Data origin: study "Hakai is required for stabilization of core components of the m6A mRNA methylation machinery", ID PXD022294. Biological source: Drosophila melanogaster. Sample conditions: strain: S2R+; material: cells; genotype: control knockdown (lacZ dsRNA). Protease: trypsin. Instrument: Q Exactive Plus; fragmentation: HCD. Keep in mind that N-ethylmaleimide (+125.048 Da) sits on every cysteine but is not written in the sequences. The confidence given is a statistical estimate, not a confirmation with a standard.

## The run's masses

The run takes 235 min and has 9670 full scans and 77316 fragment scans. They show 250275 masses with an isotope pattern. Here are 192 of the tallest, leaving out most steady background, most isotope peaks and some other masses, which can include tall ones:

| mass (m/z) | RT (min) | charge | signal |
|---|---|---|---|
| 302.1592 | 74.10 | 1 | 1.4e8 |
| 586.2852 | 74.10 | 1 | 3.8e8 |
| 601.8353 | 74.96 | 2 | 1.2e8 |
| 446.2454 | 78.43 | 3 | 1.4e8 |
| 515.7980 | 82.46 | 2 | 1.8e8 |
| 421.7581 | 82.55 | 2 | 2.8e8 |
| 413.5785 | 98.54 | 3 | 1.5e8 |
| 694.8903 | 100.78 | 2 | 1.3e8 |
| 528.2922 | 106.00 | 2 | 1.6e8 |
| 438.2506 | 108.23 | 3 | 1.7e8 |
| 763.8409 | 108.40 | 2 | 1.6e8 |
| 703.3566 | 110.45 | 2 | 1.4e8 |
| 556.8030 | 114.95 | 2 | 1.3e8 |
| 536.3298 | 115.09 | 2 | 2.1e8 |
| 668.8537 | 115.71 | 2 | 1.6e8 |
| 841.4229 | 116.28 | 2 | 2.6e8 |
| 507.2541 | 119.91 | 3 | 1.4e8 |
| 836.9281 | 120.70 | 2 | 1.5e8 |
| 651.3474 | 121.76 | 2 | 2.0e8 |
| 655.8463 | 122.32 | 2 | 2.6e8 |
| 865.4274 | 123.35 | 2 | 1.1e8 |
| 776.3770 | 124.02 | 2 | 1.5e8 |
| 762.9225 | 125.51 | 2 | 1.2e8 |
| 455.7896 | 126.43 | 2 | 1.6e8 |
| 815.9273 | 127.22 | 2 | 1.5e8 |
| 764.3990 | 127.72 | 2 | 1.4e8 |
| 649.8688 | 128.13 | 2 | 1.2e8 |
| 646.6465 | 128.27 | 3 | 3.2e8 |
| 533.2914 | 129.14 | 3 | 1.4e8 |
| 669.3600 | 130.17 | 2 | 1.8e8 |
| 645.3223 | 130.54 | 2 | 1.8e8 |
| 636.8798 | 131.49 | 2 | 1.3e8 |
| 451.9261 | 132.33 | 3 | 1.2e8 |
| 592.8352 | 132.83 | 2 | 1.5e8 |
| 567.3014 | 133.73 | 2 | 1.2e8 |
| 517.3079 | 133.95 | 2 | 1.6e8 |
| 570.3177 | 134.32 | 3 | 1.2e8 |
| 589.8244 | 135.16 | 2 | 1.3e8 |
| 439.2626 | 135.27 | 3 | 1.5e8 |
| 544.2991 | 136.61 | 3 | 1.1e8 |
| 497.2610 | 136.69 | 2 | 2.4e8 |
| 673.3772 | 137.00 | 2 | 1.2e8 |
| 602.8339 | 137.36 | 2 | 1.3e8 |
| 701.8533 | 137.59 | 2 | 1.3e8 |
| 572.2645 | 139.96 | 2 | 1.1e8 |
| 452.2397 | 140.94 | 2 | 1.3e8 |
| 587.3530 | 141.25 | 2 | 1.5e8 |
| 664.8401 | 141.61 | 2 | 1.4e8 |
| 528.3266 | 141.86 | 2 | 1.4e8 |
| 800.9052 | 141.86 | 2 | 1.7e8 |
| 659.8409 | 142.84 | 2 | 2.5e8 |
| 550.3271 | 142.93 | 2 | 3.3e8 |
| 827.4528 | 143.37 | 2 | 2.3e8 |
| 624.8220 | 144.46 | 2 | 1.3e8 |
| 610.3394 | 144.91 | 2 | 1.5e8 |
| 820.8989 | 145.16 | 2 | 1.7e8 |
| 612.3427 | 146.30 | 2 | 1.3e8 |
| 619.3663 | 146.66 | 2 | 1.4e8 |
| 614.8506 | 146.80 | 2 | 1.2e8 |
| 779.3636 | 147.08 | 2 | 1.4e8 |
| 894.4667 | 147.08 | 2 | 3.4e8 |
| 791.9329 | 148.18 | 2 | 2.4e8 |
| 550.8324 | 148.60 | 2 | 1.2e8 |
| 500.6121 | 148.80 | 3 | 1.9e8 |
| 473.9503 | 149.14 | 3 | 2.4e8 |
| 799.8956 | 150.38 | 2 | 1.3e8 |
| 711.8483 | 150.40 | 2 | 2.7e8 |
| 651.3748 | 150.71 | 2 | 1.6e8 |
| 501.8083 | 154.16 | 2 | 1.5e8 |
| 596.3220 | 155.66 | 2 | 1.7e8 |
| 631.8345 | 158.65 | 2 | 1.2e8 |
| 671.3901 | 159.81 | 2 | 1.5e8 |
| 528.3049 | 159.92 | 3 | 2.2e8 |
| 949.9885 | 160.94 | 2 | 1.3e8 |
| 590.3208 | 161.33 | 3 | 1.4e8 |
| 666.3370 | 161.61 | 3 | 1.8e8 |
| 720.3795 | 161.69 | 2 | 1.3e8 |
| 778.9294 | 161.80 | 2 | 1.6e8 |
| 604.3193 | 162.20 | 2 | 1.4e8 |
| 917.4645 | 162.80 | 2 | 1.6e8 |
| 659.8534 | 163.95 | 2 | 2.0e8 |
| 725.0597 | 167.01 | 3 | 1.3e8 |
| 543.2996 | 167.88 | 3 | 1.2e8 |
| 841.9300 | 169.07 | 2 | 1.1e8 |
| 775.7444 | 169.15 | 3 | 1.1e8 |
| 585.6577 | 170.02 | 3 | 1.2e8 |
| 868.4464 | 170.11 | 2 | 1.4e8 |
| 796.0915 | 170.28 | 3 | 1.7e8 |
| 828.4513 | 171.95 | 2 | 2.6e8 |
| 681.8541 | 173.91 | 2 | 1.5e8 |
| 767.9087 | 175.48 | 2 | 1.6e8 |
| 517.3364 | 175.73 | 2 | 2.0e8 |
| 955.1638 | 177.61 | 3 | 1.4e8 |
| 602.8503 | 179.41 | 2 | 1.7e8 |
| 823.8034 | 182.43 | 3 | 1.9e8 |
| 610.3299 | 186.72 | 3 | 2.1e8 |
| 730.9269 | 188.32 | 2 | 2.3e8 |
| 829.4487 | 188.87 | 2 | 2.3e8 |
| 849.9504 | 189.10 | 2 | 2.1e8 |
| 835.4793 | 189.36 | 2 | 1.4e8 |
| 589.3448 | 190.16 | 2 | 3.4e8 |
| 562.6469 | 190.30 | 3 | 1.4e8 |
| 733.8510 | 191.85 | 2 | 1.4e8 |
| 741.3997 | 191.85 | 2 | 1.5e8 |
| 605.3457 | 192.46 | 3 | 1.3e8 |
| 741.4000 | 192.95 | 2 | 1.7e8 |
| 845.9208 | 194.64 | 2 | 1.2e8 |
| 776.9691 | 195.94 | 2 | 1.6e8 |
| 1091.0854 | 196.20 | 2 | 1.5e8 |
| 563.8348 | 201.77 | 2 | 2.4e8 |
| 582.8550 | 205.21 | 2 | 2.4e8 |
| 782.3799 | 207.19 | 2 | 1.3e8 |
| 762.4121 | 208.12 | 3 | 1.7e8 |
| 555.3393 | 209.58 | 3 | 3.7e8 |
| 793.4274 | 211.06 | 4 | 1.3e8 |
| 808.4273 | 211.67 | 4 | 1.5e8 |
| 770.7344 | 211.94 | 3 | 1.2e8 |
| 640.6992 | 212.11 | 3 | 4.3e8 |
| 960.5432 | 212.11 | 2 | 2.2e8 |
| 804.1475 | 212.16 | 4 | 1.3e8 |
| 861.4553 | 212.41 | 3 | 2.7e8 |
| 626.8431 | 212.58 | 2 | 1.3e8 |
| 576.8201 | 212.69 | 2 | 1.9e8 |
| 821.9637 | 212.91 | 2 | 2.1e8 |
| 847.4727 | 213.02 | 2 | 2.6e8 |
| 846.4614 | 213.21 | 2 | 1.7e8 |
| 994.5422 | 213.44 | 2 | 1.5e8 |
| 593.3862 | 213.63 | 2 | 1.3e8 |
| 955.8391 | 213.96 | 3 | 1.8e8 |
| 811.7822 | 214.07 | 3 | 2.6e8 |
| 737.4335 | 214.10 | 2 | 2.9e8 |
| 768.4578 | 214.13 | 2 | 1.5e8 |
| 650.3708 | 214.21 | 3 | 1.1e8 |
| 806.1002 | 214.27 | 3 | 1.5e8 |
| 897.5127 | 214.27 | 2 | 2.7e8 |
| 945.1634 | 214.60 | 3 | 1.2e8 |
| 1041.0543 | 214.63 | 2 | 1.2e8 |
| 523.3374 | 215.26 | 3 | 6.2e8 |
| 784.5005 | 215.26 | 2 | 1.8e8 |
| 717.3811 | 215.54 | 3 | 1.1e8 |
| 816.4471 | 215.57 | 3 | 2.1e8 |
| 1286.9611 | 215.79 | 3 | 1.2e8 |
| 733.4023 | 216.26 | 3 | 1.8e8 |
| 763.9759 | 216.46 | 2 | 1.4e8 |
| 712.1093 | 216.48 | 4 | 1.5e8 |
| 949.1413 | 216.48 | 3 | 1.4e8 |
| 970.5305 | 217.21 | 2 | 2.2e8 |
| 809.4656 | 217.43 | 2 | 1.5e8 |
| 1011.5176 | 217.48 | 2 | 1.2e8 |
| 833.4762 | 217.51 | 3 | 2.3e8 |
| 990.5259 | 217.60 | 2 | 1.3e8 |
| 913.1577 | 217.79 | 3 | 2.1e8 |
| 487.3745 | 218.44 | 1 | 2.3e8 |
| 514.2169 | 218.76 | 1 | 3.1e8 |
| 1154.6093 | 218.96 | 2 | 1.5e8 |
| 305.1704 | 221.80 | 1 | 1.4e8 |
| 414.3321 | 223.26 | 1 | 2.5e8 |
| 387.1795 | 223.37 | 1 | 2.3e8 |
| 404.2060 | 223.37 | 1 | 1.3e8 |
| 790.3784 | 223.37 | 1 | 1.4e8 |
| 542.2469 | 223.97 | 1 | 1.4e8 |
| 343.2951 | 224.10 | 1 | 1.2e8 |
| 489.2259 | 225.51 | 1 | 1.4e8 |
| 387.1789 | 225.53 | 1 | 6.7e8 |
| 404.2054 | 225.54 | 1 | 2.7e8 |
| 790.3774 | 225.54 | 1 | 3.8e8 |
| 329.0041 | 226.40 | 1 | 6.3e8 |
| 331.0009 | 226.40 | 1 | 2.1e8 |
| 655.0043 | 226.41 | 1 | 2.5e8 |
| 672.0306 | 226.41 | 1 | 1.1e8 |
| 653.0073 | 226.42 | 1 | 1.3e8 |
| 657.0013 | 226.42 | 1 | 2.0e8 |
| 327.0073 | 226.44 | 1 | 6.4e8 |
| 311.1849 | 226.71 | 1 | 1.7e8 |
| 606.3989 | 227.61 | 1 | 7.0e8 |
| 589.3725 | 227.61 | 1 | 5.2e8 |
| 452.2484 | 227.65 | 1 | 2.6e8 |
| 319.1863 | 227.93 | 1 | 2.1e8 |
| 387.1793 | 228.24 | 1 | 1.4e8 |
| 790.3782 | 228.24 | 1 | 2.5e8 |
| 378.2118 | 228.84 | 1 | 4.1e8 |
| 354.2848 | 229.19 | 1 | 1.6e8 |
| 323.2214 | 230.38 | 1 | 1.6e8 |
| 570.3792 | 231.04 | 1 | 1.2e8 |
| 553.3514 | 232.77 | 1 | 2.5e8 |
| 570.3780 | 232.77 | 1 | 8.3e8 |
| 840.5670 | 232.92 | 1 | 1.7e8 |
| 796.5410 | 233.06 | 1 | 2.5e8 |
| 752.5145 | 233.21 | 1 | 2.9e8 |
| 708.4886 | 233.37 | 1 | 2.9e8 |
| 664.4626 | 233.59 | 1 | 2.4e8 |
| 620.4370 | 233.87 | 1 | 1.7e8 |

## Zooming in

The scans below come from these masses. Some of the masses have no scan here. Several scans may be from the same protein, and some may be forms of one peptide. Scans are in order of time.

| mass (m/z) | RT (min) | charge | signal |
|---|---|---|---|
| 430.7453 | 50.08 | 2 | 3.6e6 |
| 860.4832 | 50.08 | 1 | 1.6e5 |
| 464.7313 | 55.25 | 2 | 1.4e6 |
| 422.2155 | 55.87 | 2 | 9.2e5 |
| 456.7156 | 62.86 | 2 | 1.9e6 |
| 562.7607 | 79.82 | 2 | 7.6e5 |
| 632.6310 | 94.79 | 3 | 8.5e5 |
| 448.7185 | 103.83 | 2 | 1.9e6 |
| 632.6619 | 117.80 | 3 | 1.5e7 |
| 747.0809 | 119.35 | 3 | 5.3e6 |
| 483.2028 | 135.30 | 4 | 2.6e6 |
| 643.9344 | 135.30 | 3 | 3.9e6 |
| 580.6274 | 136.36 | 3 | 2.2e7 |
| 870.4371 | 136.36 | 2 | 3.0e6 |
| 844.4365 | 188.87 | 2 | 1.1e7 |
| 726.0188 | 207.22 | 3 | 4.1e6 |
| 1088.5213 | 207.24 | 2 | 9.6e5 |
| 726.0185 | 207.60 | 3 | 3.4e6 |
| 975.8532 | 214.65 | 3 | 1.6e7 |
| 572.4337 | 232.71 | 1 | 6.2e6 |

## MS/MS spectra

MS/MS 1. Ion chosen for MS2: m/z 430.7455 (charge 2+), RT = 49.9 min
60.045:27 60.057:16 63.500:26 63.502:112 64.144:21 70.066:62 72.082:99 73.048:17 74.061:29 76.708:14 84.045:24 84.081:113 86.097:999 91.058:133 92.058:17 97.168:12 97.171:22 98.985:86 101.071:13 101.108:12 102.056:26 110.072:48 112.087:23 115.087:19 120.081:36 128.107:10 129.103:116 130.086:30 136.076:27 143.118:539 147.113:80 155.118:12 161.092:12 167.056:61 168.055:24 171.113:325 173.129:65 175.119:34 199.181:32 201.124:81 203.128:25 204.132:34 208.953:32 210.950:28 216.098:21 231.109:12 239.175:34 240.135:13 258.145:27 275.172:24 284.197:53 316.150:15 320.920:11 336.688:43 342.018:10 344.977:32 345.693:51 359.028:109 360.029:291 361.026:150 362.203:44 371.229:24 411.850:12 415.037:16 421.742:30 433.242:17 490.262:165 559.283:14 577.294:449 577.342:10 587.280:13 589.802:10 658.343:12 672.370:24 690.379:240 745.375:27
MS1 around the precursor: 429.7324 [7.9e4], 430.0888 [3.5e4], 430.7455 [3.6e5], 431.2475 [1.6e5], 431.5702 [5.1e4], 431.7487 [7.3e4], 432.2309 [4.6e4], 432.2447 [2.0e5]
Candidate sequences:
#1 GLLSGASQK	near certain, 99%
From: Splicing factor 3B subunit 3 (Sf3b3, Q9W0M7)
Fragment ions:
  86.097 Imm-L/I
  143.118 a2
  577.294 y6
  171.113 b2
  690.379 y7
  490.262 y5
  129.103 y1-18
  84.081 Imm-K-17
  201.124 int LS
  147.113 y1
  173.129 int LS-28
  284.197 b3
  345.693 y7^2
  362.203 y3
  336.688 y7-18^2
  421.742 p-18^2
  130.086 y1-17
  60.045 Imm-S
  258.145 y2-17
  84.045 Imm-Q-17
  275.172 y2
  371.229 b4
  672.370 y7-18
  216.098 int SQ
  433.242 y4
  559.283 y6-18
  101.071 Imm-Q
  101.108 Imm-K

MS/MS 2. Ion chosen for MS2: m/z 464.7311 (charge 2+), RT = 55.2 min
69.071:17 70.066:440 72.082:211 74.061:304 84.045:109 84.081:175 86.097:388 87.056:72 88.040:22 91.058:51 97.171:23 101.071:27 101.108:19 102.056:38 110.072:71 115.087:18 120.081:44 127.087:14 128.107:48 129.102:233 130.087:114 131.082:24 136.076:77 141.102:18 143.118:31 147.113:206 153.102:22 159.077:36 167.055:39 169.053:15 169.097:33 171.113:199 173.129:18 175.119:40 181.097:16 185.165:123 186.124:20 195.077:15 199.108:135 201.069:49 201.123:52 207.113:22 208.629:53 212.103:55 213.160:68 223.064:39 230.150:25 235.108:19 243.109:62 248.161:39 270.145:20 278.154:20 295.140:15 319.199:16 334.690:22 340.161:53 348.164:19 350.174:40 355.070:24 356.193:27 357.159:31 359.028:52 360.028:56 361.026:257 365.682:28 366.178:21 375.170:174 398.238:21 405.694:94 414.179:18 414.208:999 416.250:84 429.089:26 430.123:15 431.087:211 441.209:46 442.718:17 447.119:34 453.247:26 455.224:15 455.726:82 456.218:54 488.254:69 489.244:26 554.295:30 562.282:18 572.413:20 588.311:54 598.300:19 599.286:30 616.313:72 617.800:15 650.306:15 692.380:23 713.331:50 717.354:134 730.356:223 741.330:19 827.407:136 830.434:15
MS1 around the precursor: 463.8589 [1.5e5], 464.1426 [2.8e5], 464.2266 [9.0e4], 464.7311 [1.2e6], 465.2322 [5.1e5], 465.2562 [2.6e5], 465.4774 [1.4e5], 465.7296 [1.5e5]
Candidate sequences:
#1 TPNQICK	near certain, 99%
From: Splicing factor 3B subunit 3 (Sf3b3, Q9W0M7)
Fragment ions:
  414.208 y6^2
  70.066 Imm-P
  86.097 Imm-L/I
  74.061 a1
  129.102 y1-18
  730.356 y5
  147.113 y1
  171.113 a2
  84.081 Imm-K-17
  375.170 y2
  827.407 y6
  199.108 b2
  130.087 y1-17
  84.045 Imm-Q-17
  405.694 y6-17^2
  455.726 p-18^2
  87.056 Imm-N
  616.313 y4
  488.254 y3
  243.109 int NQ
  212.103 int PN
  456.218 p-17^2
  340.161 int PNQ
  713.331 y5-17
  441.209 b4
  357.159 y2-18
  554.295 b5
  599.286 y4-17
  365.682 y5^2
  356.193 int NQI
  101.071 Imm-Q
  453.247 int PNQI
  101.108 Imm-K
  598.300 y4-18
  181.097 b2-18
  295.140 b3-18
Probable second peptide in the scan: VLEVNAER, charge 2, m/z 465.26; its peaks: y1 175.119, b2 213.160, y4 489.244, y5 588.311, y6 717.354, y7 830.434

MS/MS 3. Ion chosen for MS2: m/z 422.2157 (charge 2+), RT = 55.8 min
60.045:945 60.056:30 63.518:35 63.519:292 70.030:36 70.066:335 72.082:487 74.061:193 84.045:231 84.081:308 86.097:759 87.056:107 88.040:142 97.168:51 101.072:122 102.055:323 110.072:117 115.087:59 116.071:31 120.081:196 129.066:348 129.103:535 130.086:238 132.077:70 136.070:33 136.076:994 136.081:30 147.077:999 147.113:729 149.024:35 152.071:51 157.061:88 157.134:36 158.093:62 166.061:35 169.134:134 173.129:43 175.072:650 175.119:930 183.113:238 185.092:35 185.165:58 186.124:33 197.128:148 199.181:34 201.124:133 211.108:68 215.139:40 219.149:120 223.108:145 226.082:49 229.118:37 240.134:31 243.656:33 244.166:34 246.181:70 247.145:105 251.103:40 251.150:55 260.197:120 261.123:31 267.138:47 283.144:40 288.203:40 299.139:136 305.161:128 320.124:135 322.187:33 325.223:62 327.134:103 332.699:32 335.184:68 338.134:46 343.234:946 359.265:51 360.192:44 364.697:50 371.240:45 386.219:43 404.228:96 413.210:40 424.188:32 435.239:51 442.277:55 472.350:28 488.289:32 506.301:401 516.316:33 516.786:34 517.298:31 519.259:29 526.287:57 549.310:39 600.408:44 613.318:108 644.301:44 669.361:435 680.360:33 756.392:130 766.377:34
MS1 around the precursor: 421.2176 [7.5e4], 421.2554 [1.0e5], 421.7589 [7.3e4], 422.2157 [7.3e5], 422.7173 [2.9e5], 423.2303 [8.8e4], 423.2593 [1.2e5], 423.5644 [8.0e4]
Candidate sequences:
#1 SSYYPVK	near certain, 99%
From: Splicing factor 3B subunit 3 (Sf3b3, Q9W0M7)
Fragment ions:
  147.077 a2
  136.076 Imm-Y
  343.234 y3
  60.045 a1
  147.113 y1
  175.072 b2
  129.103 y1-18
  72.082 Imm-V
  669.361 y5
  506.301 y4
  70.066 Imm-P
  84.081 Imm-K-17
  130.086 y1-17
  197.128 int PV
  223.108 int SY-28
  299.139 int YY-28
  320.124 b3-18
  169.134 int PV-28
  756.392 y6
  327.134 int YY
  157.061 b2-18
  246.181 y2
  335.184 y5^2
  325.223 y3-18
  338.134 b3
  360.192 int YPV
  251.103 int SY
  413.210 p-18^2
  488.289 y4-18
  424.188 int YYP
  261.123 int YP

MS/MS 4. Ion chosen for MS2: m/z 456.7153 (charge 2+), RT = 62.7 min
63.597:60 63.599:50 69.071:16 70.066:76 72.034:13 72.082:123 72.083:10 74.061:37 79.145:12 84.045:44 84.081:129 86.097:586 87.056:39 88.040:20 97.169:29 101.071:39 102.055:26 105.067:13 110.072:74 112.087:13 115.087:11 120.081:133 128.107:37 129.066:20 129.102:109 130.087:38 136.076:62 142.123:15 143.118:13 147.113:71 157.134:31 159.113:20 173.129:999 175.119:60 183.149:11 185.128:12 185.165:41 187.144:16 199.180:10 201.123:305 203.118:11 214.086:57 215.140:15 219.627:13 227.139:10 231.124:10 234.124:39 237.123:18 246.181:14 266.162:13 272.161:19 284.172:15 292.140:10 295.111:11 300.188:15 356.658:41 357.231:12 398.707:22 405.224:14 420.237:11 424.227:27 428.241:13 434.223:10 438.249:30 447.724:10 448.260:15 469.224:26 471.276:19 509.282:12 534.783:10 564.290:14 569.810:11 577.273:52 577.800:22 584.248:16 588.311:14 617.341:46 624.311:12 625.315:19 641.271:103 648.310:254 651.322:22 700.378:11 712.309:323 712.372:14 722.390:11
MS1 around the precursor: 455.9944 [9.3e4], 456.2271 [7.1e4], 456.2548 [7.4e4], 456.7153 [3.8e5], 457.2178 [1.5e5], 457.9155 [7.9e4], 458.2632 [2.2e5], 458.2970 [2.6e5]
Candidate sequences:
#1 SIAGDM(ox)FR	near certain, 98%
From: Splicing factor 3B subunit 3 (Sf3b3, Q9W0M7)
Fragment ions:
  173.129 a2
  86.097 Imm-L/I
  712.309 y6
  201.123 b2
  648.310 y6-64
  120.081 Imm-F
  641.271 y5
  175.119 y1
  577.273 y5-64
  356.658 y6^2
  101.071 int AG-28
  157.134 int IA-28
  469.224 y3
  88.040 Imm-D
  129.066 int AG
  272.161 b3
  584.248 y4
  405.224 y3-64
  112.087 Imm-R-17
  185.128 int IA
  295.111 int M(ox)F

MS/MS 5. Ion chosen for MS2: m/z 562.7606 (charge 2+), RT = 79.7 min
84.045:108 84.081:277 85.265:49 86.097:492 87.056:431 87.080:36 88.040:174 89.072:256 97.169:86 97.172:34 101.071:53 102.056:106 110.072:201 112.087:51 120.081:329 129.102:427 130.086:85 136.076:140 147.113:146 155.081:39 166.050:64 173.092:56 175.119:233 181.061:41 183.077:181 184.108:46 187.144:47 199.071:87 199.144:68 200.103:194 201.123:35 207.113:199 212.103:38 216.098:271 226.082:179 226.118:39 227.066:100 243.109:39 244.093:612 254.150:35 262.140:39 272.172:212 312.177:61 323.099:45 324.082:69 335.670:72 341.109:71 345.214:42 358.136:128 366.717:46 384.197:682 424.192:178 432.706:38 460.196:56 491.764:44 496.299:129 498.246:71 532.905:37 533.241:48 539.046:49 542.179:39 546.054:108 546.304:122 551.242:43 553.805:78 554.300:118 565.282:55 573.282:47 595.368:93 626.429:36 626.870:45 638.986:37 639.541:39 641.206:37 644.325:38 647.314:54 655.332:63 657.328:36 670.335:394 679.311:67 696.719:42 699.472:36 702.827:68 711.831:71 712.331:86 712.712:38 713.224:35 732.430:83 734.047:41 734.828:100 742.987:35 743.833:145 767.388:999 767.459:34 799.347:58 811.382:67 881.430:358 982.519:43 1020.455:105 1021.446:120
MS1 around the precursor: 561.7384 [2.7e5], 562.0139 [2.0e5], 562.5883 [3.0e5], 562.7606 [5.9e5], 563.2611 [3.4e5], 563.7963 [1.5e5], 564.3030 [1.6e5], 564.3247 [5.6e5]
Candidate sequences:
#1 NENPPLCGR	near certain, 99%
From: Splicing factor 3B subunit 3 (Sf3b3, Q9W0M7)
Fragment ions:
  767.388 y6
  384.197 y6^2
  244.093 b2
  86.097 Imm-L/I
  87.056 a1
  670.335 y5
  881.430 y7
  216.098 a2
  175.119 y1
  226.082 b2-18
  358.136 b3
  84.045 Imm-E-18
  102.056 Imm-E
  227.066 b2-17
  335.670 y5^2
  341.109 b3-17
  460.196 y3
  647.314 b6-18
  112.087 Imm-R-17
  573.282 y4
  184.108 int NP-28
  432.706 y7-17^2
  212.103 int NP

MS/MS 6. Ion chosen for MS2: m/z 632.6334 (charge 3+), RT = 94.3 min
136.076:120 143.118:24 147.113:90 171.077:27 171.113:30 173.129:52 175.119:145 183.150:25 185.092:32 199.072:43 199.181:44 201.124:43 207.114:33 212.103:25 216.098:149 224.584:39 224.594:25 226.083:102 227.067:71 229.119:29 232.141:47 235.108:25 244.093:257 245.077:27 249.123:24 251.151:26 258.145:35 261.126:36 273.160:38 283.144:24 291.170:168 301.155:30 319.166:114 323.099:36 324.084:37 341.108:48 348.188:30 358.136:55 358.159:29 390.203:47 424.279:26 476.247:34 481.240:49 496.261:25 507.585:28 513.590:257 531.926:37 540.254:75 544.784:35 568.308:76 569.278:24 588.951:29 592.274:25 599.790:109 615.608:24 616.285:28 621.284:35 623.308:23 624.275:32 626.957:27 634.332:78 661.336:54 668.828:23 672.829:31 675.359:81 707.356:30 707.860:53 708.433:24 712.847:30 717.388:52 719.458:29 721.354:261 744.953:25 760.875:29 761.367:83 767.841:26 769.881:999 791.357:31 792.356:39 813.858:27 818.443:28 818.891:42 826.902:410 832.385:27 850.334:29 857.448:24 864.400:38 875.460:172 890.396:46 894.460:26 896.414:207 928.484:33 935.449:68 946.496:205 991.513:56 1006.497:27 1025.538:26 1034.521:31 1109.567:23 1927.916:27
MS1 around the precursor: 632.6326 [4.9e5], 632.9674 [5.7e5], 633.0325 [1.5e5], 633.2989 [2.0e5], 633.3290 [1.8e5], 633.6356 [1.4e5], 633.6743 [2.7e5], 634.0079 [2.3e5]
Relative to scan 5, this peptide measures about 771.37 Da heavier. Shared peaks include scan 5's b2, b3 and y1. Shifted by that mass, divided by the ion's charge: that scan's y5^2 to 721.354 (y11^2 here), y6^2 to 769.881 (y12^2 here).
Candidate sequences:
#1 NENPPLCGRDHLSYR	near certain, 99%
From: Splicing factor 3B subunit 3 (Sf3b3, Q9W0M7)
Fragment ions:
  769.881 y12^2
  826.902 y13^2
  721.354 y11^2
  244.093 b2
  513.590 y12^3
  216.098 a2
  175.119 y1
  136.076 Imm-Y
  226.083 b2-18
  761.367 y12-17^2
  675.359 y5
  227.067 b2-17
  358.136 b3
  173.129 int LS-28
  341.108 b3-17
  201.124 int LS
  928.484 y7-18
  672.829 y10^2
  712.847 y11-17^2
  760.875 y12-18^2
  616.285 y9^2
  626.957 p-17^3
  251.151 int HL
  212.103 int NP

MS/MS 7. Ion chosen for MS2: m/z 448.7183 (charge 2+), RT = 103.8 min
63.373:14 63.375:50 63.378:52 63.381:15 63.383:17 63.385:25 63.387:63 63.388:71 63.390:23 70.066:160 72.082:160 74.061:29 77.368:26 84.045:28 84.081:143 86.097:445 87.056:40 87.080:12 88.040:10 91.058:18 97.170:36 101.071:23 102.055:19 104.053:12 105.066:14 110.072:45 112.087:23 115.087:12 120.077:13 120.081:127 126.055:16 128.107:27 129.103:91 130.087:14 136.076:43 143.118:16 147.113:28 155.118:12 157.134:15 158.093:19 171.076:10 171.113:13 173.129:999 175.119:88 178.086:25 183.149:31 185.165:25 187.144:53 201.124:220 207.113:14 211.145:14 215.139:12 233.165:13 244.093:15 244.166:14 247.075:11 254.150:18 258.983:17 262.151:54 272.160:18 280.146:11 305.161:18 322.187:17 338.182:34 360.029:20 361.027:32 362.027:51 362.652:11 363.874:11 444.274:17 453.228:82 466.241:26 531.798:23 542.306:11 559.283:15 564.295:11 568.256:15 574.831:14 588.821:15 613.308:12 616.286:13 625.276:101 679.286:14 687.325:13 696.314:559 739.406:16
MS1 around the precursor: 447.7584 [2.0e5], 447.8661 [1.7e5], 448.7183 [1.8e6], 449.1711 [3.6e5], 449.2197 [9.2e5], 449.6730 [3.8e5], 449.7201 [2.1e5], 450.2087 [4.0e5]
Relative to scan 4, this peptide measures about 15.99 Da lighter. The peaks in common include scan 4's b2, b3 and y1. Moved by the same mass: that scan's y3 to 453.228, y4 to 568.256, y5 to 625.276, y6 to 696.314.
Candidate sequences:
#1 SIAGDMFR	near certain, 99%
From: Splicing factor 3B subunit 3 (Sf3b3, Q9W0M7)
Fragment ions:
  173.129 a2
  696.314 y6
  86.097 Imm-L/I
  201.124 b2
  120.081 Imm-F
  625.276 y5
  175.119 y1
  453.228 y3
  112.087 Imm-R-17
  158.093 y1-17
  272.160 b3
  305.161 y2-17
  254.150 b3-18
  322.187 y2
  244.093 int AGD
  568.256 y4
  679.286 y6-17
  244.166 a3
  104.053 Imm-M
  247.075 int DM
  88.040 Imm-D

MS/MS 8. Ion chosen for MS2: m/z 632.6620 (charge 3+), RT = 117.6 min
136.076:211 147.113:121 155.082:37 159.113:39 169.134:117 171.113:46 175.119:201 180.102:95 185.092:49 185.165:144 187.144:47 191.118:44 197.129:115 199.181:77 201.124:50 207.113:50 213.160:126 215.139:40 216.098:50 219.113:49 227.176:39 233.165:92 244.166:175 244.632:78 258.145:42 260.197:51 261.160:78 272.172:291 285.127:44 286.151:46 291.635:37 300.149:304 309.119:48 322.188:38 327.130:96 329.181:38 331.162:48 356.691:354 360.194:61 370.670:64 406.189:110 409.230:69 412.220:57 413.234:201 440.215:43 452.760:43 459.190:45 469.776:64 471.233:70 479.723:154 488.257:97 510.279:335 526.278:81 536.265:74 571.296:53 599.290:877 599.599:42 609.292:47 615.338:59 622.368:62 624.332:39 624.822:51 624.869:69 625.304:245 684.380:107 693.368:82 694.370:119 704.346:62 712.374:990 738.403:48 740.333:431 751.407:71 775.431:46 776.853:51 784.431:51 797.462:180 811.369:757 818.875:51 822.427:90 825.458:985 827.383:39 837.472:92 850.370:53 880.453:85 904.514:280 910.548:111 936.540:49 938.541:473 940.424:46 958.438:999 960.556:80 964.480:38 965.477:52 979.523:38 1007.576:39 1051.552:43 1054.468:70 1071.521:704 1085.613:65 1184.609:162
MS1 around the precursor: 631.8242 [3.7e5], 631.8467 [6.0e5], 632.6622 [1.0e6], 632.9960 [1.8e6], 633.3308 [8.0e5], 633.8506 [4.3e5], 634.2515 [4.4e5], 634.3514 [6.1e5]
Candidate sequences:
#1 RAENQLIIFADDTHPR	near certain, 99%
From: Splicing factor 3B subunit 3 (Sf3b3, Q9W0M7)
Fragment ions:
  958.438 y8
  712.374 b6
  825.458 b7
  599.290 b5
  811.369 y7
  1071.521 y9
  938.541 b8
  740.333 y6
  356.691 b6^2
  510.279 y4
  300.149 b5^2
  272.172 y2
  625.304 y5
  413.234 b7^2
  175.119 y1
  797.462 a7
  1184.609 y10
  479.723 y8^2
  694.370 b6-18
  910.548 a8
  406.189 y7^2
  684.380 a6
  233.165 int IF-28
  261.160 int IF
  199.181 int LI-28
  536.265 y9^2
  471.233 b4
  409.230 y3
  1085.613 b9
  370.670 y6^2
  469.776 b8^2
  571.296 a5
  219.113 int FA
  940.424 y8-18
  191.118 int FA-28
  227.176 int LI
  291.635 b5-17^2

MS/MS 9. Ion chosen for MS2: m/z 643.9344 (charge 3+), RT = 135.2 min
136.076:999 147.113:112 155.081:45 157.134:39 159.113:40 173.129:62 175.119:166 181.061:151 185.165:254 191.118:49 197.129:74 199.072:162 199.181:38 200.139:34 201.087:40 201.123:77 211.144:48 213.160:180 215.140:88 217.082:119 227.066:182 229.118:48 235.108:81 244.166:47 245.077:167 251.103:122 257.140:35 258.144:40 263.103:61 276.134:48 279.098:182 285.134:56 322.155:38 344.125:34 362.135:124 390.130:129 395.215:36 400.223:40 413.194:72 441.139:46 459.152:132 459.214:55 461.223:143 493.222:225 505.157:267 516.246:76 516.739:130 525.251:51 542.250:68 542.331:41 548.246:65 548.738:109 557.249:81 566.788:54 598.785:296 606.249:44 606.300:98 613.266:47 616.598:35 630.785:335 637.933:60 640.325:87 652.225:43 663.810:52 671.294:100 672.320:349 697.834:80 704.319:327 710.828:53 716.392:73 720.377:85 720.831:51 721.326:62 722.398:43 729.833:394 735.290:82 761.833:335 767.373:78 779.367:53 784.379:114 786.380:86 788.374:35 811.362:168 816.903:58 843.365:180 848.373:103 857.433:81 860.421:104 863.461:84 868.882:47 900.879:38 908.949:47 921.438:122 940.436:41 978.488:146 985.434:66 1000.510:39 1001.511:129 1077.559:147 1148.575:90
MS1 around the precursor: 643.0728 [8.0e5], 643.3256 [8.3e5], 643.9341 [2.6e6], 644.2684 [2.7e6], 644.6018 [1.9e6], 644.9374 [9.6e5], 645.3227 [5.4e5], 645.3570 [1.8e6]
Candidate sequences:
#1 EDYDFFQHLEM(ox)HM(ox)R	near certain, 99%
From: Splicing factor 3B subunit 3 (Sf3b3, Q9W0M7)
Fragment ions:
  136.076 Imm-Y
  729.833 y11-64^2
  672.320 y10-64^2
  761.833 y11^2
  630.785 y9^2
  704.319 y10^2
  598.785 y9-64^2
  505.157 b4-18
  493.222 y7^2
  227.066 b2-18
  843.365 y12^2
  811.362 y12-64^2
  245.077 b2
  175.119 y1
  461.223 y7-64^2
  390.130 b3-18
  921.438 y7-64
  217.082 a2
  784.379 y6-64
  548.738 y8-17^2
  848.373 y6
  671.294 y5-64
  735.290 y5
  557.249 y8^2
  413.194 int FQH
  542.250 y4-64
  985.434 y7
  548.246 y8-18^2
  637.933 p-18^3
  459.214 y3
  525.251 y8-64^2
  868.882 y13-64^2
  606.249 y4
  652.225 b5-18
  900.879 y13^2
  322.155 y2
  395.215 y3-64

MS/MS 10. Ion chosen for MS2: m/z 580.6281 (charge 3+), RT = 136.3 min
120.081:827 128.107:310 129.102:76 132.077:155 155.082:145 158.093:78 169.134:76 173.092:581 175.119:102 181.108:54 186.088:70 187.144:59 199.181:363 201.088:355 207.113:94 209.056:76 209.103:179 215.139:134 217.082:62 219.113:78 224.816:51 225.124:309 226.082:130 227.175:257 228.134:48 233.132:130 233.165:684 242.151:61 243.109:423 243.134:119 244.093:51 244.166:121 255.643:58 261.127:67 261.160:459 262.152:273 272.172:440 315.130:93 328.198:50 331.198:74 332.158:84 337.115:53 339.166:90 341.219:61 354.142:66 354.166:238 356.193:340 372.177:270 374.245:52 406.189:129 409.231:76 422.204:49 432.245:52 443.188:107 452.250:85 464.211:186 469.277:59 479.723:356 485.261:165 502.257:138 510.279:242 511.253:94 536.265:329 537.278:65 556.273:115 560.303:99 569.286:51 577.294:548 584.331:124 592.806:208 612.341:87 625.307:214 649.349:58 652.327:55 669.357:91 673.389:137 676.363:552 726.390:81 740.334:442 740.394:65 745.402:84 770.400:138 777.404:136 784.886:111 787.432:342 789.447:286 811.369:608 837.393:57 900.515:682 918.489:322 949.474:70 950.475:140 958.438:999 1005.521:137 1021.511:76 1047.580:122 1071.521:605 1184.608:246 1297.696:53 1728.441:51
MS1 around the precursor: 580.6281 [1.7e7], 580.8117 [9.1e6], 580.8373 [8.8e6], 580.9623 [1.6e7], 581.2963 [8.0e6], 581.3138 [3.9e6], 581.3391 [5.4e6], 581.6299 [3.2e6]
Relative to scan 8, this peptide measures about 156.10 Da lighter. The peaks in common include that scan's y6, y7, y7^2, y8, y8^2, y9, y9^2 and y10. Moved by the same mass: that scan's b4 to 315.130 (b3 here), b5 to 443.188 (b4 here), b6 to 556.273 (b5 here), b7 to 669.357 (b6 here).
Candidate sequences:
#1 AENQLIIFADDTHPR	near certain, 99%
From: Splicing factor 3B subunit 3 (Sf3b3, Q9W0M7)
Fragment ions:
  958.438 y8
  120.081 Imm-F
  811.369 y7
  1071.521 y9
  173.092 a2
  740.334 y6
  272.172 y2
  479.723 y8^2
  201.088 b2
  356.193 int NQL
  536.265 y9^2
  1184.608 y10
  510.279 y4
  625.307 y5
  592.806 y10^2
  770.400 y13^2
  406.189 y7^2
  556.273 b5
  443.188 b4
  175.119 y1
  315.130 b3
  669.357 b6
  158.093 y1-17
  409.231 y3
  354.142 int DTH
  469.277 int NQLI
  255.643 y4^2
  649.349 y11^2
  652.327 b6-17
  1297.696 y11
  374.245 int IIF

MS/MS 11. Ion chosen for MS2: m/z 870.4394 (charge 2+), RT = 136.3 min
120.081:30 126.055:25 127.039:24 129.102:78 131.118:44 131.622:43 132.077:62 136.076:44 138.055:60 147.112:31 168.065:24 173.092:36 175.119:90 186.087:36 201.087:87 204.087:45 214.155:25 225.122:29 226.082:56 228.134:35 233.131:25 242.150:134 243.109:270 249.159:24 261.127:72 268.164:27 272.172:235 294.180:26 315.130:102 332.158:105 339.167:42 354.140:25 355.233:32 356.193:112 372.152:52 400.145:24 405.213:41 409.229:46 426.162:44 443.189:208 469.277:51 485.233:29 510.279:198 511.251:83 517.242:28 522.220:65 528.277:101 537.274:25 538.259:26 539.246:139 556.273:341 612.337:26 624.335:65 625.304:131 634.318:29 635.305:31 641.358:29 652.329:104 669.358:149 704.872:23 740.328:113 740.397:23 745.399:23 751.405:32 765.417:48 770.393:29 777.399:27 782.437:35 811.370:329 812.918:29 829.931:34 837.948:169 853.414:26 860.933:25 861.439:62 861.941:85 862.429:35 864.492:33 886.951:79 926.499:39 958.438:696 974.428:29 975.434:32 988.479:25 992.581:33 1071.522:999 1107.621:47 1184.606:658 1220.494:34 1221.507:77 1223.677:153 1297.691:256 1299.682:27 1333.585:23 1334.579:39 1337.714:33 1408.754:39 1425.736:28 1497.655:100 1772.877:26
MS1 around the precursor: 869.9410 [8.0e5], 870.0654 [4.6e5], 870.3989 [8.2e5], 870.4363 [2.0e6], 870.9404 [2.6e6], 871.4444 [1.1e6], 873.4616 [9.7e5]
Same neutral mass as scan 10, at another charge and at about the same time. Shared peaks include that scan's y5, y6, y7, y8, y9, y10, y11 and y13^2.
Candidate sequences:
#1 AENQLIIFADDTHPR	near certain, 99%
From: Splicing factor 3B subunit 3 (Sf3b3, Q9W0M7)
Fragment ions:
  1071.522 y9
  958.438 y8
  1184.606 y10
  556.273 b5
  811.370 y7
  243.109 int NQ
  1297.691 y11
  272.172 y2
  443.189 b4
  510.279 y4
  669.358 b6
  539.246 b5-17
  242.150 int QL
  625.304 y5
  740.328 y6
  356.193 int NQL
  652.329 b6-17
  315.130 b3
  528.277 a5
  175.119 y1
  201.087 b2
  861.941 p-18^2 isotope
  861.439 p-18^2
  372.152 int ENQ
  469.277 int NQLI
  765.417 b7-17
  409.229 y3
  426.162 b4-17
  173.092 a2
  782.437 b7
  355.233 int QLI
  120.081 Imm-F
  770.393 y13^2
  641.358 a6
  485.233 int ENQL
  1425.736 y12
  538.259 b5-18
  354.140 int DTH
  214.155 int QL-28

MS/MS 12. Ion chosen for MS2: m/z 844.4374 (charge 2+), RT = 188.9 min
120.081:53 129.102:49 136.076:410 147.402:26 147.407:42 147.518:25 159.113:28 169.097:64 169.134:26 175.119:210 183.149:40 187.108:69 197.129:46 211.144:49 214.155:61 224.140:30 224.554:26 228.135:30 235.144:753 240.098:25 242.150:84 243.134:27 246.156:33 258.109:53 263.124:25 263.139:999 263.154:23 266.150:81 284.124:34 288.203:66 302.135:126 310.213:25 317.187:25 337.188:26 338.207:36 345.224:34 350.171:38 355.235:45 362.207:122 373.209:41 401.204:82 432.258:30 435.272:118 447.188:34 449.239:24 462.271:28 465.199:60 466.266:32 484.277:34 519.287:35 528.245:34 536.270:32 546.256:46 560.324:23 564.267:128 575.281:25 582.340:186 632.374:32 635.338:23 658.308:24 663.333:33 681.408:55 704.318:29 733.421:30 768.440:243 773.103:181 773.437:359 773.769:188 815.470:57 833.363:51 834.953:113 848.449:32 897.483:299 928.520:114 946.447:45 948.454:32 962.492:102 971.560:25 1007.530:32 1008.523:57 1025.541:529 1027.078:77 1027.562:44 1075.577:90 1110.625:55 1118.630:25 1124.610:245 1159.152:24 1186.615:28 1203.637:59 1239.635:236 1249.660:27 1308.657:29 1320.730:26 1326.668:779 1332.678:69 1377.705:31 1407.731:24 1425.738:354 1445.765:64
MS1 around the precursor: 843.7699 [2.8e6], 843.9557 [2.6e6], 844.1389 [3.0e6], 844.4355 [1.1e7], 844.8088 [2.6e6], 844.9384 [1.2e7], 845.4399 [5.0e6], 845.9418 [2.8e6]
Candidate sequences:
#1 VYVSDVQESVFFIR	near certain, 99%
From: Splicing factor 3B subunit 3 (Sf3b3, Q9W0M7)
Fragment ions:
  263.139 b2
  1326.668 y11
  235.144 a2
  1025.541 y8
  136.076 Imm-Y
  1425.738 y12
  897.483 y7
  1124.610 y9
  768.440 y6
  1239.635 y10
  175.119 y1
  582.340 y4
  564.267 b5
  302.135 int VSD
  362.207 b3
  435.272 y3
  401.204 int VSDV
  187.108 int VS
  288.203 y2
  169.097 int VS-18
  465.199 int YVSD
  1008.523 y8-17
  681.408 y5
  120.081 Imm-F
  258.109 int QE
  546.256 b5-18
  350.171 int YVS
  284.124 int VSD-18
  663.333 b6
  1007.530 y8-18
  536.270 a5
  228.135 int VQ
  1308.657 y11-18
  159.113 int VS-28
  240.098 int QE-18
  1407.731 y12-18
  449.239 b4
  635.338 a6
Probable second peptide in the scan: AAAPPAPVPEPIVTTFGKDNIVGIR, charge 3, m/z 844.14; its peaks: y3 345.224, y9 971.560, y10 1118.630, y12 1320.730

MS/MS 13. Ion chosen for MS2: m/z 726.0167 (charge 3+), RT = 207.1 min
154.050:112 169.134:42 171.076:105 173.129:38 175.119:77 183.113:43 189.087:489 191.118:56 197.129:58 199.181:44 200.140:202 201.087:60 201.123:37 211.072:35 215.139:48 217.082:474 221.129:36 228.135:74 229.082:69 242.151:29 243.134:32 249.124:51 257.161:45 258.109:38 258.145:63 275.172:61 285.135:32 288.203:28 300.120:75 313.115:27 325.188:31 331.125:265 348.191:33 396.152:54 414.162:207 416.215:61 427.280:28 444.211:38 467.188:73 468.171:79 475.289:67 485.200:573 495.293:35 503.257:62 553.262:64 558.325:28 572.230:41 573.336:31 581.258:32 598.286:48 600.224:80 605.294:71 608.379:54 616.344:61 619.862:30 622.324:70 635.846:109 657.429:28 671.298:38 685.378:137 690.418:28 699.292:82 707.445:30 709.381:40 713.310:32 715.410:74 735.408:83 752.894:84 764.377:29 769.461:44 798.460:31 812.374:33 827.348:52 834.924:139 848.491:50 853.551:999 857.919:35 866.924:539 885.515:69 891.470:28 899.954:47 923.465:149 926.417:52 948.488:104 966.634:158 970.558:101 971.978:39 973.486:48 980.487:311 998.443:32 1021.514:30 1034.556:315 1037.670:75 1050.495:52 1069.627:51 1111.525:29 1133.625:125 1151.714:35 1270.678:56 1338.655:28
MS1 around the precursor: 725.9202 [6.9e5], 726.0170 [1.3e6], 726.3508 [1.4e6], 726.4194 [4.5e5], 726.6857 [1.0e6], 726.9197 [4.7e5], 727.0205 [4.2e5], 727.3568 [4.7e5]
Candidate sequences:
#1 SENICSFHVGEIIM(ox)SLQK	near certain, 99%
From: Splicing factor 3B subunit 3 (Sf3b3, Q9W0M7)
Fragment ions:
  866.924 y14^2
  189.087 a2
  217.082 b2
  1034.556 y9
  980.487 y16^2
  331.125 b3
  923.465 y15^2
  834.924 y14-64^2
  1133.625 y10
  635.846 y11^2
  948.488 y16-64^2
  970.558 y9-64
  752.894 y13^2
  735.408 y6
  600.224 int CSFH
  605.294 y5-17
  622.324 y5
  475.289 y4
  258.145 y2-17
  503.257 int EIIM(ox)
  416.215 a4
  275.172 y2
  1270.678 y11
  1069.627 y10-64
  848.491 y7
  257.161 y2-18
  709.381 y12^2
  971.978 y16-17^2
  444.211 b4
  857.919 y14-18^2
  558.325 y5-64
  891.470 y15-64^2
  313.115 b3-18

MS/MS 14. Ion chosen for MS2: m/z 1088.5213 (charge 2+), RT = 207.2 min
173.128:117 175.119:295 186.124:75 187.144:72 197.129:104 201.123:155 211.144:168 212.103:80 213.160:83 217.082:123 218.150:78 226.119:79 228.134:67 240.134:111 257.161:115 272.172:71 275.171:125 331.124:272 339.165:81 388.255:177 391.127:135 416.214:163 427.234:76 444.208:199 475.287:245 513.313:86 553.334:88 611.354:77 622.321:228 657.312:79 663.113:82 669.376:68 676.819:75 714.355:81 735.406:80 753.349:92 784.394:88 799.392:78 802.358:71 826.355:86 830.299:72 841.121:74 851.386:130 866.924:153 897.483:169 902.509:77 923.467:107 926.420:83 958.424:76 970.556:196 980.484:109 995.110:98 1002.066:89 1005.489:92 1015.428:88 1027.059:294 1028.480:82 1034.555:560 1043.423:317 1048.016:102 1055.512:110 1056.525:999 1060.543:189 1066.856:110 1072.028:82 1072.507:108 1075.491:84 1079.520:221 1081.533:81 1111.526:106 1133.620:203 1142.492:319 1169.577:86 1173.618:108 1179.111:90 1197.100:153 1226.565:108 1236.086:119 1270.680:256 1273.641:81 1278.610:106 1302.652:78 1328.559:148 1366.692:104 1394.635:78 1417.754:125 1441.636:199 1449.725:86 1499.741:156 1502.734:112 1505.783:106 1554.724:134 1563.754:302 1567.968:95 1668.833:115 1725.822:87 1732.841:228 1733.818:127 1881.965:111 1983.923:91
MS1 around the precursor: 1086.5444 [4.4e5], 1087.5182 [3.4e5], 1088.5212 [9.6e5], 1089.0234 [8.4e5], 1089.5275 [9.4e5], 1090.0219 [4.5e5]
Same neutral mass as scan 13, at another charge and at about the same time. Recurring here: that scan's y5, y6, y9, y10, y11, y14^2, y15^2 and y16^2.
Candidate sequences:
#1 SENICSFHVGEIIM(ox)SLQK	near certain, 99%
From: Splicing factor 3B subunit 3 (Sf3b3, Q9W0M7)
Fragment ions:
  1056.525 p-64^2
  1034.555 y9
  1142.492 b9
  1043.423 b8
  331.124 b3
  1270.680 y11
  475.287 y4
  622.321 y5
  1732.841 y14
  1079.520 p-18^2
  1133.620 y10
  1441.636 b12
  444.208 b4
  970.556 y9-64
  388.255 y3
  416.214 a4
  866.924 y14^2
  1328.559 b11
  1554.724 b13
  851.386 b14^2
  275.171 y2
  1417.754 y12
  217.082 b2
  257.161 y2-18
  1668.833 y14-64
  980.484 y16^2
  923.467 y15^2
  1015.428 a8
  735.406 y6

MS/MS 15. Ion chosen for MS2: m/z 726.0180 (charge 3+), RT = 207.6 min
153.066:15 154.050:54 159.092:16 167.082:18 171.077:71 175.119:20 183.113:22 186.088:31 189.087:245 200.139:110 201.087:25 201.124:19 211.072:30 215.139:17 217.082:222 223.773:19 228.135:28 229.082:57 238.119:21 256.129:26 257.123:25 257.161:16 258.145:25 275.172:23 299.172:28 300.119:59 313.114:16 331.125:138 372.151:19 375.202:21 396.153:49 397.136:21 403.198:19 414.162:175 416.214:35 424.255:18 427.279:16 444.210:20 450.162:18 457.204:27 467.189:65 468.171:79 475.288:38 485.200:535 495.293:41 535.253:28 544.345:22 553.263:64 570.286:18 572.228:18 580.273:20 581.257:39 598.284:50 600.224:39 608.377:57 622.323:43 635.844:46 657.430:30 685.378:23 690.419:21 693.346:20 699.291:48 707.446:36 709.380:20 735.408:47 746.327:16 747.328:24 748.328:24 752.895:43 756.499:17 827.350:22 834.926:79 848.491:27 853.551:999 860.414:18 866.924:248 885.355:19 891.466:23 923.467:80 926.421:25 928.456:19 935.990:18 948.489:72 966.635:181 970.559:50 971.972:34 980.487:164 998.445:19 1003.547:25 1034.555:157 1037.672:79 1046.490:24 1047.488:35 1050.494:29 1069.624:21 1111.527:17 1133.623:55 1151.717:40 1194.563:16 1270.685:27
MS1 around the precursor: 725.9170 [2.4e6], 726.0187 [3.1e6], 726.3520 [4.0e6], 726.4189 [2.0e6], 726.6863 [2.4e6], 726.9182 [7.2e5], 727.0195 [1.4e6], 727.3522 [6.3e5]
The same precursor as scan 13 and at about the same time. Shared peaks include that scan's y10, y11, y11^2, y12^2, y13^2, y14^2, y15^2 and y16^2.
Candidate sequences:
#1 SENICSFHVGEIIM(ox)SLQK	near certain, 99%
From: Splicing factor 3B subunit 3 (Sf3b3, Q9W0M7)
Fragment ions:
  866.924 y14^2
  189.087 a2
  217.082 b2
  980.487 y16^2
  1034.555 y9
  331.125 b3
  923.467 y15^2
  834.926 y14-64^2
  948.489 y16-64^2
  1133.623 y10
  970.559 y9-64
  735.408 y6
  635.844 y11^2
  622.323 y5
  752.895 y13^2
  600.224 int CSFH
  475.288 y4
  416.214 a4
  971.972 y16-17^2
  1270.685 y11
  848.491 y7
  258.145 y2-17
  891.466 y15-64^2
  275.172 y2
  1069.624 y10-64
  709.380 y12^2
  444.210 b4
  257.161 y2-18
  313.114 b3-18

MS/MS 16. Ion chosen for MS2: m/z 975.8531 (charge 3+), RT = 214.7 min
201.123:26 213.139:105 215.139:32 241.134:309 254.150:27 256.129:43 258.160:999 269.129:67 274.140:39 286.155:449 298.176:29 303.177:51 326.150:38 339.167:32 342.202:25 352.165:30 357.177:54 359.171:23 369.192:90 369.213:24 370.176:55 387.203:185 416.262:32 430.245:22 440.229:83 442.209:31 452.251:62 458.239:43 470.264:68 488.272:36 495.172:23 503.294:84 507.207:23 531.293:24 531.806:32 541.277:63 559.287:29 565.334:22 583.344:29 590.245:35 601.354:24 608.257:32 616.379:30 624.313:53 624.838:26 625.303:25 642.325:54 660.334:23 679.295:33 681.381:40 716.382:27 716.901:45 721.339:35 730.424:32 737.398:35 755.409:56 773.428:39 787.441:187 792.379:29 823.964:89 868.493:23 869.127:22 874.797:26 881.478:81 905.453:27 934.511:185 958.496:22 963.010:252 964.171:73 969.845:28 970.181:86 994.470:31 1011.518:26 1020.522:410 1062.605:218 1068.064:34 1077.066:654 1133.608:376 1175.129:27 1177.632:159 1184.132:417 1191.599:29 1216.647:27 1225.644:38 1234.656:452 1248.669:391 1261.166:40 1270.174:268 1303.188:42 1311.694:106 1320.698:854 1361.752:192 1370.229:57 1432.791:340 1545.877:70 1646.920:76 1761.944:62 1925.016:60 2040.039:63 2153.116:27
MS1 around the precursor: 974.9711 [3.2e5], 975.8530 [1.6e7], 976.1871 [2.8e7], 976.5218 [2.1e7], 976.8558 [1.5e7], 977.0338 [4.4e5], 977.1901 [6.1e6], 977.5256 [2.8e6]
Candidate sequences:
#1 WVTATTLLDYDTIAIADKFGNLSIQR	near certain, 99%
From: Splicing factor 3B subunit 3 (Sf3b3, Q9W0M7)
Fragment ions:
  258.160 a2
  1320.698 y24^2
  1077.066 y19^2
  1234.656 y22^2
  286.155 b2
  1184.132 y21^2
  1020.522 y18^2
  1248.669 y11
  1133.608 y20^2
  1432.791 y13
  1270.174 y23^2
  963.010 y17^2
  1062.605 y9
  1361.752 y12
  787.441 y7
  934.511 y8
  387.203 b3
  1177.632 y10
  1311.694 y24-18^2
  369.192 b3-18
  823.964 y15^2
  970.181 p-17^3
  503.294 y4
  440.229 b4-18
  881.478 y16^2
  1646.920 y15
  1545.877 y14
  541.277 b5-18
  2040.039 y18
  1761.944 y16
  1925.016 y17
  1370.229 y25^2
  755.409 b7-18
  642.325 b6-18
  303.177 y2
  716.901 y13^2
  256.129 int TAT-18
  458.239 b4
  1303.188 b24-18^2
  1261.166 y23-18^2
  681.381 y12^2
  274.140 int TAT
  1225.644 y22-18^2
  1068.064 y19-18^2
  730.424 y6
  531.806 y9^2
  416.262 y3
  215.139 int TL
  616.379 y5
  559.287 b5
  969.845 p-18^3
  2153.116 y19
  1175.129 y21-18^2
  1011.518 y18-18^2
  624.838 y11^2
  201.123 int VT
  342.202 int LLD
  531.293 a5
  495.172 int DYDT
  660.334 b6
  507.207 int LDYD
  868.493 b8-18
  430.245 a4

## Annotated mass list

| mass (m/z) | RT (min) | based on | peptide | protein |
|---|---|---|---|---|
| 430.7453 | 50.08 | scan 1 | GLLSGASQK | Sf3b3 |
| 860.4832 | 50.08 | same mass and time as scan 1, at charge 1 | GLLSGASQK | Sf3b3 |
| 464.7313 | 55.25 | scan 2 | TPNQICK | Sf3b3 |
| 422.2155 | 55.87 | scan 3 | SSYYPVK | Sf3b3 |
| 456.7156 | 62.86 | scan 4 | SIAGDM(ox)FR | Sf3b3 |
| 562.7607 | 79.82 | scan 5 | NENPPLCGR | Sf3b3 |
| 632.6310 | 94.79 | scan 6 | NENPPLCGRDHLSYR | Sf3b3 |
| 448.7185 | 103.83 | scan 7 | SIAGDMFR | Sf3b3 |
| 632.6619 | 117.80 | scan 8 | RAENQLIIFADDTHPR | Sf3b3 |
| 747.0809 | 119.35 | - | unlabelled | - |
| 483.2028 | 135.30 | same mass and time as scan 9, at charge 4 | EDYDFFQHLEM(ox)HM(ox)R | Sf3b3 |
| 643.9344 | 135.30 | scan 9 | EDYDFFQHLEM(ox)HM(ox)R | Sf3b3 |
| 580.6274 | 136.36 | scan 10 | AENQLIIFADDTHPR | Sf3b3 |
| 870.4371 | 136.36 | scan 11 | AENQLIIFADDTHPR | Sf3b3 |
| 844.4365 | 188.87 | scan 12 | VYVSDVQESVFFIR | Sf3b3 |
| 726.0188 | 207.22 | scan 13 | SENICSFHVGEIIM(ox)SLQK | Sf3b3 |
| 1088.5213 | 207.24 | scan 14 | SENICSFHVGEIIM(ox)SLQK | Sf3b3 |
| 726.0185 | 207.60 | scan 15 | SENICSFHVGEIIM(ox)SLQK | Sf3b3 |
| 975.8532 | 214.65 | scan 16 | WVTATTLLDYDTIAIADKFGNLSIQR | Sf3b3 |
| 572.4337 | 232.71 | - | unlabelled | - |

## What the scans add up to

- Scans 1, 2, 3, 4, 5, 6, 7, 8, 9, 10, 11, 12, 13, 14, 15 and 16: 12 peptides of Splicing factor 3B subunit 3 (Sf3b3, Q9W0M7). These scans cover residues 1010-1023, 1026-1067, 1090-1116, 1146-1181 and 1202-1216 of its 1227 residues.